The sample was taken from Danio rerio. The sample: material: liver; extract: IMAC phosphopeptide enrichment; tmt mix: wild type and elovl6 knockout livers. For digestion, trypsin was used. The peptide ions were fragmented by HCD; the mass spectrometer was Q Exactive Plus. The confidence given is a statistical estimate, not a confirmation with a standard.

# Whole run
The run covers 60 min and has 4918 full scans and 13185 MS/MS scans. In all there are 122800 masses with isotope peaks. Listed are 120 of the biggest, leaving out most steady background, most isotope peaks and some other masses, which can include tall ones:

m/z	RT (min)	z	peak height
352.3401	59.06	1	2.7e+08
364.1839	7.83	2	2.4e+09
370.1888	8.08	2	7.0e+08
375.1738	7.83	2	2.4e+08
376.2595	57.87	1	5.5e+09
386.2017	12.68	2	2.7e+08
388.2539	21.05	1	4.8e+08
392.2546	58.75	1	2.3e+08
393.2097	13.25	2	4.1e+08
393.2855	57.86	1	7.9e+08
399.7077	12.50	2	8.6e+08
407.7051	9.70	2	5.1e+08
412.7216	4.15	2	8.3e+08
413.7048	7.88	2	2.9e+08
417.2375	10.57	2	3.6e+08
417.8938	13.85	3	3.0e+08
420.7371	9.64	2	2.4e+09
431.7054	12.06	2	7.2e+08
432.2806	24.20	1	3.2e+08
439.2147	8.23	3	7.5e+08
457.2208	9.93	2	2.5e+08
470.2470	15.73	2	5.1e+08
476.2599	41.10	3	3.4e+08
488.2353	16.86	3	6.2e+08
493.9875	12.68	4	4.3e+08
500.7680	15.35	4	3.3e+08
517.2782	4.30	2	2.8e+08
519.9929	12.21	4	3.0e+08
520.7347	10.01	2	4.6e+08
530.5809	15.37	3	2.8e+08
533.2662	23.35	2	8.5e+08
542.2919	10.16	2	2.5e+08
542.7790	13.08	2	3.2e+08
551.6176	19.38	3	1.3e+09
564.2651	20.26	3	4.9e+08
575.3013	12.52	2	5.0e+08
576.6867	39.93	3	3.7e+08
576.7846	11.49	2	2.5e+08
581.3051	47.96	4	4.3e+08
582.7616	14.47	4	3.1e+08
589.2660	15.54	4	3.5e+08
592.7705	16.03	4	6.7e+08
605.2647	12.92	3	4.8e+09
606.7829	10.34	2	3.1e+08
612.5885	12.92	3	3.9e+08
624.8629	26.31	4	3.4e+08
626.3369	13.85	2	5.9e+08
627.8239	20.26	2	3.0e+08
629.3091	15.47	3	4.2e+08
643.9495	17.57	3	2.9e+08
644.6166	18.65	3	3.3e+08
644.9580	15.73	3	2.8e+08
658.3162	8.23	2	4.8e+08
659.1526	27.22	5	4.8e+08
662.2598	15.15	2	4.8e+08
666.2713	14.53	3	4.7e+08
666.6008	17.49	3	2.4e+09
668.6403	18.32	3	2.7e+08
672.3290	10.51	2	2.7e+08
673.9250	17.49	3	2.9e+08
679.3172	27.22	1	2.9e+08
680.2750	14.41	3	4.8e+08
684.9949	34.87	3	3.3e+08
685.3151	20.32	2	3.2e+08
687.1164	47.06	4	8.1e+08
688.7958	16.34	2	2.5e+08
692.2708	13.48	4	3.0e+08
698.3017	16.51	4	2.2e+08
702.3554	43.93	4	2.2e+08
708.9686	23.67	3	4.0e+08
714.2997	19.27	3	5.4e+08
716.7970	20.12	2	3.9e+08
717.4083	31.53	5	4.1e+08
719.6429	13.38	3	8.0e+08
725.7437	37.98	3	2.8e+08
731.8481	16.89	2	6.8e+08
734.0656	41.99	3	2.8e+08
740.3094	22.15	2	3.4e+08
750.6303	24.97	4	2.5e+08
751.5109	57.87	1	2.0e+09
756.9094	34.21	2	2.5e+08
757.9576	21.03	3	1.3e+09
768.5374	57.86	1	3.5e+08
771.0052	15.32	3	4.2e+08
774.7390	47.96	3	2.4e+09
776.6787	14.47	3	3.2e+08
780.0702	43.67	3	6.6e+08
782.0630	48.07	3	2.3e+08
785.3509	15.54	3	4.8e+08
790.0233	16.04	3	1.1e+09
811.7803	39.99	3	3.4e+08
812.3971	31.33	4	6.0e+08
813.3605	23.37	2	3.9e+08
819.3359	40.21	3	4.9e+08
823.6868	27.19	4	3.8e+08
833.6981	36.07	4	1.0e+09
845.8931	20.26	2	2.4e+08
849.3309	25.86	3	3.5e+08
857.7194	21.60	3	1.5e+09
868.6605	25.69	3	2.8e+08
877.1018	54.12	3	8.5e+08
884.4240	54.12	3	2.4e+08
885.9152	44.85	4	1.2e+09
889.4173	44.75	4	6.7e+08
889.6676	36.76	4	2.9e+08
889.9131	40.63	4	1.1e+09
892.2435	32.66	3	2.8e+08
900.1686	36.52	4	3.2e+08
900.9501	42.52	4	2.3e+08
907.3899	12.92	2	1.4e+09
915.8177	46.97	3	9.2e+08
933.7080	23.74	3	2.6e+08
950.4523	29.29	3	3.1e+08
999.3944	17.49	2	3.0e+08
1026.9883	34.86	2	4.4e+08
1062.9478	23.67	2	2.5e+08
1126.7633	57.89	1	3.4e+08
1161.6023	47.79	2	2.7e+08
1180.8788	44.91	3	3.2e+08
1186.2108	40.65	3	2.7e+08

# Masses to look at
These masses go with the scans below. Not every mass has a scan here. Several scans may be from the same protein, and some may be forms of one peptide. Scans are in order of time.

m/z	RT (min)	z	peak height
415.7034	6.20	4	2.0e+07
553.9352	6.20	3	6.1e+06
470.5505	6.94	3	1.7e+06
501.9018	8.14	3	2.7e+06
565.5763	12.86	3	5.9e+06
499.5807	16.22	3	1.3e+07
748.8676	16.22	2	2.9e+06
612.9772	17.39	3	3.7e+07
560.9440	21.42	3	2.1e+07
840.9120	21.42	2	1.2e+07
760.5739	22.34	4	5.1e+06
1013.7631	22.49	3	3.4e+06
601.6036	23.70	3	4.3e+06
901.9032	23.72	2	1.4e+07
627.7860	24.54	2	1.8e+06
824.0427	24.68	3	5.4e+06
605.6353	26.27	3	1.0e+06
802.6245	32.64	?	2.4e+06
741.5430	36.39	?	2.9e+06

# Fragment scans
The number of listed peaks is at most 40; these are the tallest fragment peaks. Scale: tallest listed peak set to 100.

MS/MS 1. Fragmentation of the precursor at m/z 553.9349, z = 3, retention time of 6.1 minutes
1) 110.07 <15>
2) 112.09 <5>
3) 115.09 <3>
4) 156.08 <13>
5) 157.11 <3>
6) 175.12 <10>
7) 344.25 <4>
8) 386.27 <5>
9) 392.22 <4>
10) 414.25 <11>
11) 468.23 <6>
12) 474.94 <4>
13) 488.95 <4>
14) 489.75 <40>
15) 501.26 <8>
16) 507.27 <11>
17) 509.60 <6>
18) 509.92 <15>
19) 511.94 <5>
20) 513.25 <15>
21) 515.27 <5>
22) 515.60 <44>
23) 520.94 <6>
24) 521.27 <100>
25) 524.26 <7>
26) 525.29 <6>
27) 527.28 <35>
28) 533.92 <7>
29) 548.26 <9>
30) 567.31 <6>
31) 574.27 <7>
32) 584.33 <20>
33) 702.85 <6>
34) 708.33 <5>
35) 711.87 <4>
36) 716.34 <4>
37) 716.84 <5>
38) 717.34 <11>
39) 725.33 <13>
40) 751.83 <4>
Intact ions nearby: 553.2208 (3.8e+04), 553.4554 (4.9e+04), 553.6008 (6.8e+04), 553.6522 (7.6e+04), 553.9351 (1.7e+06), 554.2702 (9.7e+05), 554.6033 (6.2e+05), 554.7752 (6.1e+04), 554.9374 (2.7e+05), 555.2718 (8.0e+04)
Peak labels:
  175.12 y1
  513.25 y4
  725.33 y6
  489.75 y8 2+
  386.27 b1
  468.23 b5 2+
  574.27 b7 2+
  157.11 y1-H2O
  524.26 y9-H3PO4 2+
  584.33 b3-H3PO4
  525.29 b7-H3PO4 2+
  521.27 precursor-H3PO4 3+
  548.26 precursor-NH3 3+
  717.34 internal PRPDNH
  110.07 imm H
  112.09 imm R-NH3
Sequence: (tmt)-RES(ph)PRPDNHSR
Match confidence: very high

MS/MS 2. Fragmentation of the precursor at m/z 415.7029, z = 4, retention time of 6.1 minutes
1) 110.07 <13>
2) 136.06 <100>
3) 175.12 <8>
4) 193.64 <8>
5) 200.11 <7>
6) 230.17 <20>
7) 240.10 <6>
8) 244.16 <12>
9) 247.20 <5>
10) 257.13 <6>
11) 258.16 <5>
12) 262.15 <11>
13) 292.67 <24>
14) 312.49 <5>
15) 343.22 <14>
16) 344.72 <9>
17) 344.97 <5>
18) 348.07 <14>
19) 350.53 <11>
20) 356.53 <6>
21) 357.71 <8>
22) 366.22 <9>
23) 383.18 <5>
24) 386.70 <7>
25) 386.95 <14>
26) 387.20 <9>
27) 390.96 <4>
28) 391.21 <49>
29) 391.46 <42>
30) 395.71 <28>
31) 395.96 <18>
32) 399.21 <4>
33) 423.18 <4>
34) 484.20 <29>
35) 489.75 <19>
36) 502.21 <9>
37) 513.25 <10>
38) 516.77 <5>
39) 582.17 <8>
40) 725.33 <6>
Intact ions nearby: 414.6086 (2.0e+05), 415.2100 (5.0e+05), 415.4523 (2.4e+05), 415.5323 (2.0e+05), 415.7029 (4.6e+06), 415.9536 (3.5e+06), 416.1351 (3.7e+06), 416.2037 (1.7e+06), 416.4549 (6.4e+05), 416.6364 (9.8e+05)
Same neutral mass as scan 1, in a different charge state and at about the same time. Shared peaks include that scan's y1, y4, y6 and y8 2+.
Peak labels:
  175.12 y1
  262.15 y2
  399.21 y3
  200.11 y3 2+
  513.25 y4
  257.13 y4 2+
  725.33 y6
  489.75 y8 2+
  193.64 b1 2+
  258.16 b2 2+
  312.49 b5 3+
  383.18 b7 3+
  292.67 b3-H3PO4 2+
  391.21 precursor-H3PO4 4+
  110.07 imm H
  230.17 tag ion
  391.46 precursor-H3PO4 4+ isotope
Sequence: (tmt)-RES(ph)PRPDNHSR
Match confidence: very high

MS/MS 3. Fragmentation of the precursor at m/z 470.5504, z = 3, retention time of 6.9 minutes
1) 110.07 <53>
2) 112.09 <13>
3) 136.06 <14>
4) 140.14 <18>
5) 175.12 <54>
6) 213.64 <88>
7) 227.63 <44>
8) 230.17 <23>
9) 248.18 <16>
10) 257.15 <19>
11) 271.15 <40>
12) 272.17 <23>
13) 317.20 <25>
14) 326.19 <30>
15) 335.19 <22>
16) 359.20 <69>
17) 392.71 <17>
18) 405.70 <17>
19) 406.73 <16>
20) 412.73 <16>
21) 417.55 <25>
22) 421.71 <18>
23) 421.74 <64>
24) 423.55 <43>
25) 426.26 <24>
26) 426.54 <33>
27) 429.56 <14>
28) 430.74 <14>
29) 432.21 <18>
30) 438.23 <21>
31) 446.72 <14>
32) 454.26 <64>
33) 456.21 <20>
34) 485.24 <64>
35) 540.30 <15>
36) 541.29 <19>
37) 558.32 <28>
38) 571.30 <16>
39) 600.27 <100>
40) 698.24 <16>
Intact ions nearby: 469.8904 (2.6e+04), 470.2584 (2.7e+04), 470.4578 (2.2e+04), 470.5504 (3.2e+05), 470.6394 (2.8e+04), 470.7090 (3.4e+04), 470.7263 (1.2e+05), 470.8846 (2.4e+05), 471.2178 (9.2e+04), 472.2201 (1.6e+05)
Peak labels: none
Sequence: not identified

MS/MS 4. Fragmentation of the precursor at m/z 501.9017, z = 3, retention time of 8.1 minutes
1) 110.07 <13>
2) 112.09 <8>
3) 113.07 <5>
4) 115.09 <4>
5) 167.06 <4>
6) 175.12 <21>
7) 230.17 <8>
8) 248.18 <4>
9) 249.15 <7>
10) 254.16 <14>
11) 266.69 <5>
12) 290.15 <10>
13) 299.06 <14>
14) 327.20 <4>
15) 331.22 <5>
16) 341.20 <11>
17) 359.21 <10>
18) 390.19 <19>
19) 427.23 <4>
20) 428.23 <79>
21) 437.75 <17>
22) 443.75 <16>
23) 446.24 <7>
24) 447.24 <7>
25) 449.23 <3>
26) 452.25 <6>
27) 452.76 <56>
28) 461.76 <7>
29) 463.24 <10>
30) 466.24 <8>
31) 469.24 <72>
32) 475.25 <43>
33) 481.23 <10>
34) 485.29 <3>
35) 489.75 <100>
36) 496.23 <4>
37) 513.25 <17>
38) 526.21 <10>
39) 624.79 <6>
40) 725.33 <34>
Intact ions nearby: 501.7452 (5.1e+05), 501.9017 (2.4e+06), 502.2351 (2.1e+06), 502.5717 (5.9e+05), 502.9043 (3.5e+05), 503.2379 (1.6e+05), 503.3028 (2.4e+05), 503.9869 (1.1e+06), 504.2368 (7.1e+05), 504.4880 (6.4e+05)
Compared with scan 2, the neutral mass is about 156.10 Da lighter. Shared peaks include scan 2's y1, y4, y6 and y8 2+.
Peak labels:
  175.12 y1
  513.25 y4
  725.33 y6
  489.75 y8 2+
  359.21 b1
  526.21 b2
  390.19 b4 2+
  496.23 b6 2+
  481.23 y8-NH3 2+
  428.23 b2-H3PO4
  341.20 b4-H3PO4 2+
  447.24 b6-H3PO4 2+
  331.22 a1
  469.24 precursor-H3PO4 3+
  254.16 internal PR
  466.24 internal PRPD
  110.07 imm H
  112.09 imm R-NH3
  230.17 tag ion
Sequence: (tmt)-ES(ph)PRPDNHSR
Match confidence: very high

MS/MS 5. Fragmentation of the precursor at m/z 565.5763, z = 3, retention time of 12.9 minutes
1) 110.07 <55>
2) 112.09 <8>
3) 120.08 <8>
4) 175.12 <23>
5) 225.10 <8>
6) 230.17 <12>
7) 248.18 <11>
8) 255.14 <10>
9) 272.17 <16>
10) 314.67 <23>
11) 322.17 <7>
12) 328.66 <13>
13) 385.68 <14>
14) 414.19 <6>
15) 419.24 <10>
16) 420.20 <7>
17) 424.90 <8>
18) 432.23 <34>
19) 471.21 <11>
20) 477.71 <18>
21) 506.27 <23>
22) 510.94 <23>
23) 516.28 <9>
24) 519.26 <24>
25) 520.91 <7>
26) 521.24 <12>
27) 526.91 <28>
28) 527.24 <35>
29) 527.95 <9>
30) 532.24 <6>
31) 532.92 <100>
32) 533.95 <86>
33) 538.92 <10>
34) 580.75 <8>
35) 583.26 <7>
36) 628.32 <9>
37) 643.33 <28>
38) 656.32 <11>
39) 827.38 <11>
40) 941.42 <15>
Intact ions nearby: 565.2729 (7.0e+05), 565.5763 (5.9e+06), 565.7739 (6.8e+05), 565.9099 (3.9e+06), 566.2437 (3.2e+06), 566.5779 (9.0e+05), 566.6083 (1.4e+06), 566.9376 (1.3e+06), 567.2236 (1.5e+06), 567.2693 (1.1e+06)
Peak labels:
  175.12 y1
  272.17 y2
  419.24 y3
  506.27 y4
  643.33 y5
  322.17 y5 2+
  432.23 b2
  519.26 b3
  656.32 b4
  328.66 b4 2+
  385.68 b5 2+
  255.14 y2-NH3
  827.38 y7-H3PO4
  414.19 y7-H3PO4 2+
  941.42 y8-H3PO4
  471.21 y8-H3PO4 2+
  583.26 y10-H3PO4 2+
  420.20 b6-H3PO4 2+
  477.71 b7-H3PO4 2+
  628.32 a4
  532.92 precursor-H3PO4 3+
  225.10 internal SH
  110.07 imm H
  112.09 imm R-NH3
  120.08 imm F
  230.17 tag ion
Sequence: (tmt)-SDSHNS(ph)DHSFPR
Match confidence: very high

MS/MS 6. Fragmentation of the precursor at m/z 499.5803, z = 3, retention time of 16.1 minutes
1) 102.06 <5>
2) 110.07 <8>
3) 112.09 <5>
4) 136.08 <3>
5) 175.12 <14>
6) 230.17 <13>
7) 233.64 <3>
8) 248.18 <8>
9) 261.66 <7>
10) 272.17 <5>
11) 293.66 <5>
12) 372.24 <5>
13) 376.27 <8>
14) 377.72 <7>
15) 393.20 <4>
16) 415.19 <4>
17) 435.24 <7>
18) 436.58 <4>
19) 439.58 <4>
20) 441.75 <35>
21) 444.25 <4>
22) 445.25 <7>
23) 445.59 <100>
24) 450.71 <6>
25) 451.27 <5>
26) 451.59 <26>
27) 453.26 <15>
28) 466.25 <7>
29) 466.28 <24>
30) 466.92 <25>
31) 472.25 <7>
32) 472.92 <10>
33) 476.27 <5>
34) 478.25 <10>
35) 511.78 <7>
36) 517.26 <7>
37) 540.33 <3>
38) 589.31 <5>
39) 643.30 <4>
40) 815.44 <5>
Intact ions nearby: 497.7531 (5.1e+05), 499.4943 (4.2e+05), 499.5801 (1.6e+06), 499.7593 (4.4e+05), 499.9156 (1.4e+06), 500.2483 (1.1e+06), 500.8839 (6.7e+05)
Peak labels:
  175.12 y1
  272.17 y2
  466.28 y4
  233.64 y4 2+
  441.75 y7 2+
  511.78 y9-H3PO4 2+
  517.26 b3-H3PO4
  466.92 precursor-H3PO4 3+
  478.25 precursor-CH4SO 3+
  112.09 imm R-NH3
  136.08 imm Y
  230.17 tag ion
Sequence: (tmt)-M(ox)AS(ph)PYRPPPR
Match confidence: very high

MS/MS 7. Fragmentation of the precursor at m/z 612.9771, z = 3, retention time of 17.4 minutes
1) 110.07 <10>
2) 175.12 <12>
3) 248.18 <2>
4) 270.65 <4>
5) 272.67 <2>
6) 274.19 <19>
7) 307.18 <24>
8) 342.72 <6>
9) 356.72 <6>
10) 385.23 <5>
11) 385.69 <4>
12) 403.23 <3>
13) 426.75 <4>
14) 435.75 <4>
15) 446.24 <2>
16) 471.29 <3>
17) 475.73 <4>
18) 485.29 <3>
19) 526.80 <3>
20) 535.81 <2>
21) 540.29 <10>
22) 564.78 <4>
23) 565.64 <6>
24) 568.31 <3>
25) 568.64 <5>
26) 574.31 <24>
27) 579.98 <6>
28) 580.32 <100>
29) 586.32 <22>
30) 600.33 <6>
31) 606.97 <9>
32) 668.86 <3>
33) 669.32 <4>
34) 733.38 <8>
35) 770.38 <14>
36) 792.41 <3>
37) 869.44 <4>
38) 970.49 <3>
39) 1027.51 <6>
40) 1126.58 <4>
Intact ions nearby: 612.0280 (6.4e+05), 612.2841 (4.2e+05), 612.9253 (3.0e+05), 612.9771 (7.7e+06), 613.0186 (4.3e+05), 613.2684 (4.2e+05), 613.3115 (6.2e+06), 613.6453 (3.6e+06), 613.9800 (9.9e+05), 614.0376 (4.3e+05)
Peak labels:
  175.12 y1
  274.19 y2
  403.23 y3
  540.29 y4
  270.65 y4 2+
  669.32 y5
  770.38 y6
  385.69 y6 2+
  869.44 y7
  970.49 y8
  1027.51 y9
  1126.58 y10
  272.67 b3 2+
  307.18 b4-H3PO4 2+
  356.72 b5-H3PO4 2+
  385.23 b6-H3PO4 2+
  435.75 b7-H3PO4 2+
  475.73 b7-H2O 2+
  485.29 b8-H3PO4 2+
  535.81 b9-H3PO4 2+
  600.33 b10-H3PO4 2+
  668.86 b11-H3PO4 2+
  733.38 b12-H3PO4 2+
  580.32 precursor-H3PO4 3+
  606.97 precursor-H2O 3+
  110.07 imm H
Sequence: (tmt)-RTGS(ph)VGTVTEHEVR
Match confidence: high

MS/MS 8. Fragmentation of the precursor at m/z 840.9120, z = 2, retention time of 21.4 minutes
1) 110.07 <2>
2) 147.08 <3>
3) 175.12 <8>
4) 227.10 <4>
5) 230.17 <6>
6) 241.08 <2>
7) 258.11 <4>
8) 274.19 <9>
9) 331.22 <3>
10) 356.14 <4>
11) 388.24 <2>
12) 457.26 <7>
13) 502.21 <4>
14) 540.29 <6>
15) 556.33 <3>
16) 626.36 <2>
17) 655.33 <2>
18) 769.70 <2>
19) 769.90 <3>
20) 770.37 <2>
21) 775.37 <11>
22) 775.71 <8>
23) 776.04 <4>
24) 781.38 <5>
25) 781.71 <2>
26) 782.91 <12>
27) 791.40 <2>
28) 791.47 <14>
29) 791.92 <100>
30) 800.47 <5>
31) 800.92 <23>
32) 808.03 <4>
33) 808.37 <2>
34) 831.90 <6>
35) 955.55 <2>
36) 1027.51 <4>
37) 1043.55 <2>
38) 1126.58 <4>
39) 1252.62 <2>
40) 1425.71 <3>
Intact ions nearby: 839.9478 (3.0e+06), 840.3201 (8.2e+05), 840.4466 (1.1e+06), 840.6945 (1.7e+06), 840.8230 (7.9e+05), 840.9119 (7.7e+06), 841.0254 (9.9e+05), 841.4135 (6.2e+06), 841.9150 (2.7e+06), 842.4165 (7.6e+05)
Relative to scan 7, this peptide measures about 156.10 Da lighter. The peaks in common include scan 7's y1, y2, y4, y6, y9 and y10.
Peak labels:
  175.12 y1
  274.19 y2
  540.29 y4
  770.37 y6
  1027.51 y9
  1126.58 y10
  331.22 b1
  388.24 b2
  1252.62 y12-H3PO4
  457.26 b3-H3PO4
  556.33 b4-H3PO4
  1043.55 b9-H3PO4
  655.33 b11-H3PO4 2+
  791.92 precursor-H3PO4 2+
  831.90 precursor-H2O 2+
  110.07 imm H
  230.17 tag ion
Sequence: (tmt)-TGS(ph)VGTVTEHEVR
Match confidence: very high

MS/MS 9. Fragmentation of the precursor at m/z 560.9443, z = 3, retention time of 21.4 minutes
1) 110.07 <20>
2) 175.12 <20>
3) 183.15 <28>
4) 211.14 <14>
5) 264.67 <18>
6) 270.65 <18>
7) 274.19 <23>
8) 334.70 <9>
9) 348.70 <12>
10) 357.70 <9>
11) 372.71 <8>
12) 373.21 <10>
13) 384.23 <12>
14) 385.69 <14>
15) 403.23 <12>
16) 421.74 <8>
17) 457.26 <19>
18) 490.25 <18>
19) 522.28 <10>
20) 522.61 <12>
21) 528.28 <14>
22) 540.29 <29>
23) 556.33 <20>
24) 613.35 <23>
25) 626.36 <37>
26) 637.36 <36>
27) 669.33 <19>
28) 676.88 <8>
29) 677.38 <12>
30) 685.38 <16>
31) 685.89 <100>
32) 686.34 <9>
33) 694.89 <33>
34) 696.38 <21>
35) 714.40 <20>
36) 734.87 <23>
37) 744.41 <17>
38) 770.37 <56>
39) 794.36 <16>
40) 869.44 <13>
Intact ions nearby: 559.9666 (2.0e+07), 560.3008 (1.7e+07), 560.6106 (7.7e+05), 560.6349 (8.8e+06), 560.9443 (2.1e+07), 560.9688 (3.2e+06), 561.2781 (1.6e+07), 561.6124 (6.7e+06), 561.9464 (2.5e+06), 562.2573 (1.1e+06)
The same neutral mass as scan 8, at another charge and at about the same time. A modification may sit on another residue here, which would move the fragments between the two sites. Shared peaks include scan 8's y1, y2, y4 and y6.
Peak labels:
  175.12 y1
  274.19 y2
  403.23 y3
  540.29 y4
  270.65 y4 2+
  669.33 y5
  770.37 y6
  385.69 y6 2+
  869.44 y7
  522.28 y4-H2O
  457.26 b3-H3PO4
  556.33 b4-H3PO4
  613.35 b5-H3PO4
  714.40 b6-H3PO4
  794.36 b6-H2O
  528.28 precursor-H3PO4 3+
  110.07 imm H
Sequence: (tmt)-T(ph)GSVGTVTEHEVR
Match confidence: moderate
Could also be: (tmt)-TGS(ph)VGTVTEHEVR - very low

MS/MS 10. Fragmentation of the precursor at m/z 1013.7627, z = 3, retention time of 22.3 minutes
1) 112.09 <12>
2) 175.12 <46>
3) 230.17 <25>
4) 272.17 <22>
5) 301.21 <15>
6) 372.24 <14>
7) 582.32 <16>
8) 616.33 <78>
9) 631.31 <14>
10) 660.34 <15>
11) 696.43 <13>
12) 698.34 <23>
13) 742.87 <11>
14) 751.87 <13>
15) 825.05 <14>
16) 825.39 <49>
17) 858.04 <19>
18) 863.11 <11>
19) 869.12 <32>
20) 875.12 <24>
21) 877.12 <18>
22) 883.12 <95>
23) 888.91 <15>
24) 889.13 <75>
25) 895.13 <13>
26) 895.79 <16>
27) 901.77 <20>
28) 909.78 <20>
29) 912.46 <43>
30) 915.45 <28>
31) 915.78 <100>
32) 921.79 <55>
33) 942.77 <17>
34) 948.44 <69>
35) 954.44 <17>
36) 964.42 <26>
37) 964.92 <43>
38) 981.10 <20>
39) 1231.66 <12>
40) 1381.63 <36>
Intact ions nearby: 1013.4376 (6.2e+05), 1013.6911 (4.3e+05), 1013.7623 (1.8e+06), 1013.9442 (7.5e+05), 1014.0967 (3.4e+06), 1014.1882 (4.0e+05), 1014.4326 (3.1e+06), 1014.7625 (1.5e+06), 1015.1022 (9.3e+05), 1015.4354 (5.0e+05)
Peak labels:
  175.12 y1
  301.21 b1
  372.24 b2
  696.43 b5
  1231.66 b10
  616.33 b10 2+
  631.31 y10-H3PO4 2+
  1381.63 b11-NH3
  981.10 precursor-H3PO4 3+
  112.09 imm R-NH3
  230.17 tag ion
Sequence: (tmt)-AAPARPPPEDS(ph)S(ph)DS(ph)ERAQS(ph)PLRR
Match confidence: moderate

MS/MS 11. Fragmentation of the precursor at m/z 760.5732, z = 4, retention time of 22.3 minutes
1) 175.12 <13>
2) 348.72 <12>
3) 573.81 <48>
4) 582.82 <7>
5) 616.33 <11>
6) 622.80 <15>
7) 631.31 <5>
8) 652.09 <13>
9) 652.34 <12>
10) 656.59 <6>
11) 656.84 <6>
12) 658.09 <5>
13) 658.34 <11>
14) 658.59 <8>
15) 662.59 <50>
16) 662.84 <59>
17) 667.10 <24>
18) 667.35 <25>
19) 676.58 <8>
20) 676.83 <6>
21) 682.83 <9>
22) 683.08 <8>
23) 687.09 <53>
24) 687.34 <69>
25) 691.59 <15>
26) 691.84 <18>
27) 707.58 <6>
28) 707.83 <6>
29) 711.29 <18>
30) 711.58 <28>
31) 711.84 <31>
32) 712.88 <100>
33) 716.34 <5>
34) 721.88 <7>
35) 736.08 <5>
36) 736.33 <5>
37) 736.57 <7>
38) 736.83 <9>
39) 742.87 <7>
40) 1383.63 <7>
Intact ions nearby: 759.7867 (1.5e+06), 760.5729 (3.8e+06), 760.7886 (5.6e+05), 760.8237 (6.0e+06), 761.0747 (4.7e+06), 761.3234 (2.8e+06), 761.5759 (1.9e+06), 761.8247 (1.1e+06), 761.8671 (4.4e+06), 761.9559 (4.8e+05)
Peak labels:
  175.12 y1
  348.72 b5 2+
  616.33 b10 2+
  631.31 y10-H3PO4 2+
  736.08 precursor-H3PO4 4+
  736.33 precursor-H3PO4 4+ isotope
  736.57 precursor-H3PO4 4+ 2nd isotope
  736.83 precursor-H3PO4 4+ 3rd isotope
Sequence: (tmt)-AAPARPPPEDS(ph)S(ph)DS(ph)ERAQS(ph)PLRR
Match confidence: low

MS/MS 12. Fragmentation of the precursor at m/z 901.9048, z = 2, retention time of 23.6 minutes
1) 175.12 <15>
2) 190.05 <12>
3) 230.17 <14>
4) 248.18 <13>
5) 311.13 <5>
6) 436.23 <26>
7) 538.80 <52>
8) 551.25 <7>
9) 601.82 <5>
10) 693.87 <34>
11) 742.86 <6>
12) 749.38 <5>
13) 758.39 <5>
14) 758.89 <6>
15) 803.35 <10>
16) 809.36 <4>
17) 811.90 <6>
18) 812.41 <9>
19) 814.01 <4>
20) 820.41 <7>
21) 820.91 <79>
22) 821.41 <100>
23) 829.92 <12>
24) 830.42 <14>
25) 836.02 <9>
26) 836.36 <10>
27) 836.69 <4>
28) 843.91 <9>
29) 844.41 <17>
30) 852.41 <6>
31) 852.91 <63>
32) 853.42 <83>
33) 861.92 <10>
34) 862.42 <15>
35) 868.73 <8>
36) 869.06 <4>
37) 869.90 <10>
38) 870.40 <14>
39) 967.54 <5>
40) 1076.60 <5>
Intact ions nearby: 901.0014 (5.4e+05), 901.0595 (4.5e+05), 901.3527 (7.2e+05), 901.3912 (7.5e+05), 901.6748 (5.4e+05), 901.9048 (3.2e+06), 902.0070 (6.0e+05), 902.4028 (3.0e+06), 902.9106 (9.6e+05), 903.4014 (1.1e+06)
Peak labels:
  175.12 y1
  436.23 y3
  551.25 y4
  1076.60 y7
  538.80 y7 2+
  742.86 y11 2+
  190.05 b1
  601.82 y9-H3PO4 2+
  693.87 y11-H3PO4 2+
  758.39 y12-H3PO4 2+
  852.91 precursor-H3PO4 2+
  869.90 precursor-CH4SO 2+
  230.17 tag ion
  758.89 y12-H3PO4 2+ isotope
  853.42 precursor-H3PO4 2+ isotope
  870.40 precursor-CH4SO 2+ isotope
Sequence: (ac)-M(ox)EPSGS(ph)PAK(tmt)DNFR
Match confidence: very high

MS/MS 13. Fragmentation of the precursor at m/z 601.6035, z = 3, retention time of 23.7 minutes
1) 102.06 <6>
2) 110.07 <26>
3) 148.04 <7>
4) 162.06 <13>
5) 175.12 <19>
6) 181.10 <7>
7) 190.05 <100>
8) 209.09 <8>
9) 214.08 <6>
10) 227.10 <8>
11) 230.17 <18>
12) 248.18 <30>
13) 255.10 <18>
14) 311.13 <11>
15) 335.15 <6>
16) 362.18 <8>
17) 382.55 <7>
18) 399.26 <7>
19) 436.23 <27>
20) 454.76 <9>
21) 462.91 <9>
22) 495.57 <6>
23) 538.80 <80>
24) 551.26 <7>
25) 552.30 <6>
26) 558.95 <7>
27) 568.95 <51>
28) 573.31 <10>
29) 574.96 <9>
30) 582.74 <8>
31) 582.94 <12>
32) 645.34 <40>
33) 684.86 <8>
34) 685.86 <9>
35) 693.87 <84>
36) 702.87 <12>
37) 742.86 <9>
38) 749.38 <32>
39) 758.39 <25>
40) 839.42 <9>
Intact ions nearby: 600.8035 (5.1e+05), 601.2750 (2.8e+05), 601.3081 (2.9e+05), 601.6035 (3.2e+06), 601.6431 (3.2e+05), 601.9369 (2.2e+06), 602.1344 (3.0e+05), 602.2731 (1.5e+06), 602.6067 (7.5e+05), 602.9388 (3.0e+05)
Same neutral mass as scan 12, at another charge and at about the same time. Recurring here: scan 12's b1, y1, y3, y4, y7 2+ and y11 2+.
Peak labels:
  175.12 y1
  436.23 y3
  551.26 y4
  454.76 y5 2+
  538.80 y7 2+
  742.86 y11 2+
  495.57 y11 3+
  190.05 b1
  573.31 y8-H3PO4 2+
  645.34 y10-H3PO4 2+
  693.87 y11-H3PO4 2+
  758.39 y12-H3PO4 2+
  255.10 b2-CH4SO
  162.06 a1
  209.09 internal EP-H2O
  227.10 internal EP
  102.06 imm E
  230.17 tag ion
Sequence: (ac)-M(ox)EPSGS(ph)PAK(tmt)DNFR
Match confidence: high

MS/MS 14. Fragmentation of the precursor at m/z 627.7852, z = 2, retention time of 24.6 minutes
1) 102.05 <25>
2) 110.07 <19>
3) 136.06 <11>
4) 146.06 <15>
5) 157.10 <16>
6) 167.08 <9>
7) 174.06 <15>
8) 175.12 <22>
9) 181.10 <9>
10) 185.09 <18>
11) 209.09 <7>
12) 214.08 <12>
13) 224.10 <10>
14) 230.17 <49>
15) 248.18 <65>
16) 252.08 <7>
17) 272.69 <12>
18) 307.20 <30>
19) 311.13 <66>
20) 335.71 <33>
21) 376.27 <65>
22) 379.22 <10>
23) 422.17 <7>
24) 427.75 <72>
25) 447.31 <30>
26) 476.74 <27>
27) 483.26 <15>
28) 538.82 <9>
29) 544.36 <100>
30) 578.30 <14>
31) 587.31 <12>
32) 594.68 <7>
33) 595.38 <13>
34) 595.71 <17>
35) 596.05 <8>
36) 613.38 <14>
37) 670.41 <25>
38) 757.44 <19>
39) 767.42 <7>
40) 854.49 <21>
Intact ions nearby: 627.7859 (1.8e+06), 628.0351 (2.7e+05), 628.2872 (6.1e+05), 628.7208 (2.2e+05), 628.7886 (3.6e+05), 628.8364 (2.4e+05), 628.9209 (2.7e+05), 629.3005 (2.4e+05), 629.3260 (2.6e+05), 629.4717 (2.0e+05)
Peak labels:
  376.27 y1
  447.31 y2
  544.36 y3
  476.74 y7 2+
  174.06 b1
  613.38 y4-H3PO4
  307.20 y4-H3PO4 2+
  670.41 y5-H3PO4
  335.71 y5-H3PO4 2+
  757.44 y6-H3PO4
  379.22 y6-H3PO4 2+
  854.49 y7-H3PO4
  427.75 y7-H3PO4 2+
  146.06 a1
  157.10 internal PS-CO
  167.08 internal PS-H2O
  185.09 internal PS
  102.05 imm E
  230.17 tag ion
Sequence: (ac)-MEPSGS(ph)PAK(tmt)
Match confidence: very high

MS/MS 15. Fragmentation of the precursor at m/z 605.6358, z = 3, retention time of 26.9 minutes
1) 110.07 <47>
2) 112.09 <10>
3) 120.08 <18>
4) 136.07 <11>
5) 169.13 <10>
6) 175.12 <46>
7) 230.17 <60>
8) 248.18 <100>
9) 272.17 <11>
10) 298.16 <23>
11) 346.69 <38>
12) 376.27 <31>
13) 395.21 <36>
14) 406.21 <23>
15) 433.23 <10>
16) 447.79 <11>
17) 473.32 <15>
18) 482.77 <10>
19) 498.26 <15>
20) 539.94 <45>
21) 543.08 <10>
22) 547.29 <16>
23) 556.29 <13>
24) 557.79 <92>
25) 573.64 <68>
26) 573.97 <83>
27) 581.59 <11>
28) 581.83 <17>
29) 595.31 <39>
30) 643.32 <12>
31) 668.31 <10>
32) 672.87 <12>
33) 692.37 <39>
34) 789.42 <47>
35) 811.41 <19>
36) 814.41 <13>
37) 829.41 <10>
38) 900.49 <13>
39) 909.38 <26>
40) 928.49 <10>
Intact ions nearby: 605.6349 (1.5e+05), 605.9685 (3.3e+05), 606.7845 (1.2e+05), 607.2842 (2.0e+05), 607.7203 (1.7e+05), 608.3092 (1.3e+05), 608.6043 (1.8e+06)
Peak labels:
  175.12 y1
  498.26 y4
  595.31 y5
  298.16 y5 2+
  692.37 y6
  346.69 y6 2+
  789.42 y7
  395.21 y7 2+
  556.29 b3-H3PO4
  643.32 b4-H3PO4
  829.41 b6-H3PO4
  909.38 b6-H2O
  928.49 b7-H3PO4
  112.09 imm R-NH3
  230.17 tag ion
Sequence: (tmt)-QES(ph)SVSVPPPPPER
Match confidence: moderate
Could also be: (tmt)-QESS(ph)VSVPPPPPER - very low

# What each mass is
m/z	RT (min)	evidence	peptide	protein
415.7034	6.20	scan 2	(tmt)-RES(ph)PRPDNHSR	tjp3
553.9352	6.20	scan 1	(tmt)-RES(ph)PRPDNHSR	tjp3
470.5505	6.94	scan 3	unassigned	-
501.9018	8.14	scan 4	(tmt)-ES(ph)PRPDNHSR	tjp3
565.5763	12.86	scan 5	(tmt)-SDSHNS(ph)DHSFPR	tjp3
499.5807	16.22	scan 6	(tmt)-M(ox)AS(ph)PYRPPPR	tjp3
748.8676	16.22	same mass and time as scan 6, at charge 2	(tmt)-M(ox)AS(ph)PYRPPPR	tjp3
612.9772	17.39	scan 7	(tmt)-RTGS(ph)VGTVTEHEVR	raph1a
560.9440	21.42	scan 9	(tmt)-T(ph)GSVGTVTEHEVR (site uncertain)	raph1a
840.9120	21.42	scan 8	(tmt)-TGS(ph)VGTVTEHEVR	raph1a
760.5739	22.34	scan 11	(tmt)-AAPARPPPEDS(ph)S(ph)DS(ph)ERAQS(ph)PLRR (uncertain)	tjp3, if the peptide is right
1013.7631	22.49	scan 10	(tmt)-AAPARPPPEDS(ph)S(ph)DS(ph)ERAQS(ph)PLRR (uncertain)	tjp3, if the peptide is right
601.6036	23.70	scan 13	(ac)-M(ox)EPSGS(ph)PAK(tmt)DNFR	kpna6
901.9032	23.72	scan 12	(ac)-M(ox)EPSGS(ph)PAK(tmt)DNFR	kpna6
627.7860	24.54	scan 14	(ac)-MEPSGS(ph)PAK(tmt)	kpna6
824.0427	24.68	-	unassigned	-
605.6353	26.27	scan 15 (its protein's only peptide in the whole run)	(tmt)-QES(ph)SVSVPPPPPER (site uncertain)	eif2ak4 (rests on one peptide)
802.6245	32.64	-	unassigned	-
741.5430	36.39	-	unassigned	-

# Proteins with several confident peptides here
- Scans 1, 2, 4, 5 and 6: 4 peptides of Tight junction protein 3 (tjp3, A0A8M2BHQ8). These scans cover residues 402-412, 439-448 and 574-585 of its 1255 residues. Scans 10 and 11 may belong here too.
- Scans 7, 8 and 9: 2 peptides of Ras-associated and pleckstrin homology domains-containing protein 1a isoform X1 (raph1a, A0AC58GE93). These scans cover residues 221-234 of its 1346 residues.
- Scans 12, 13 and 14: 2 peptides of Importin subunit alpha (kpna6, E7F7U9). These scans cover residues 1-13 of its 537 residues.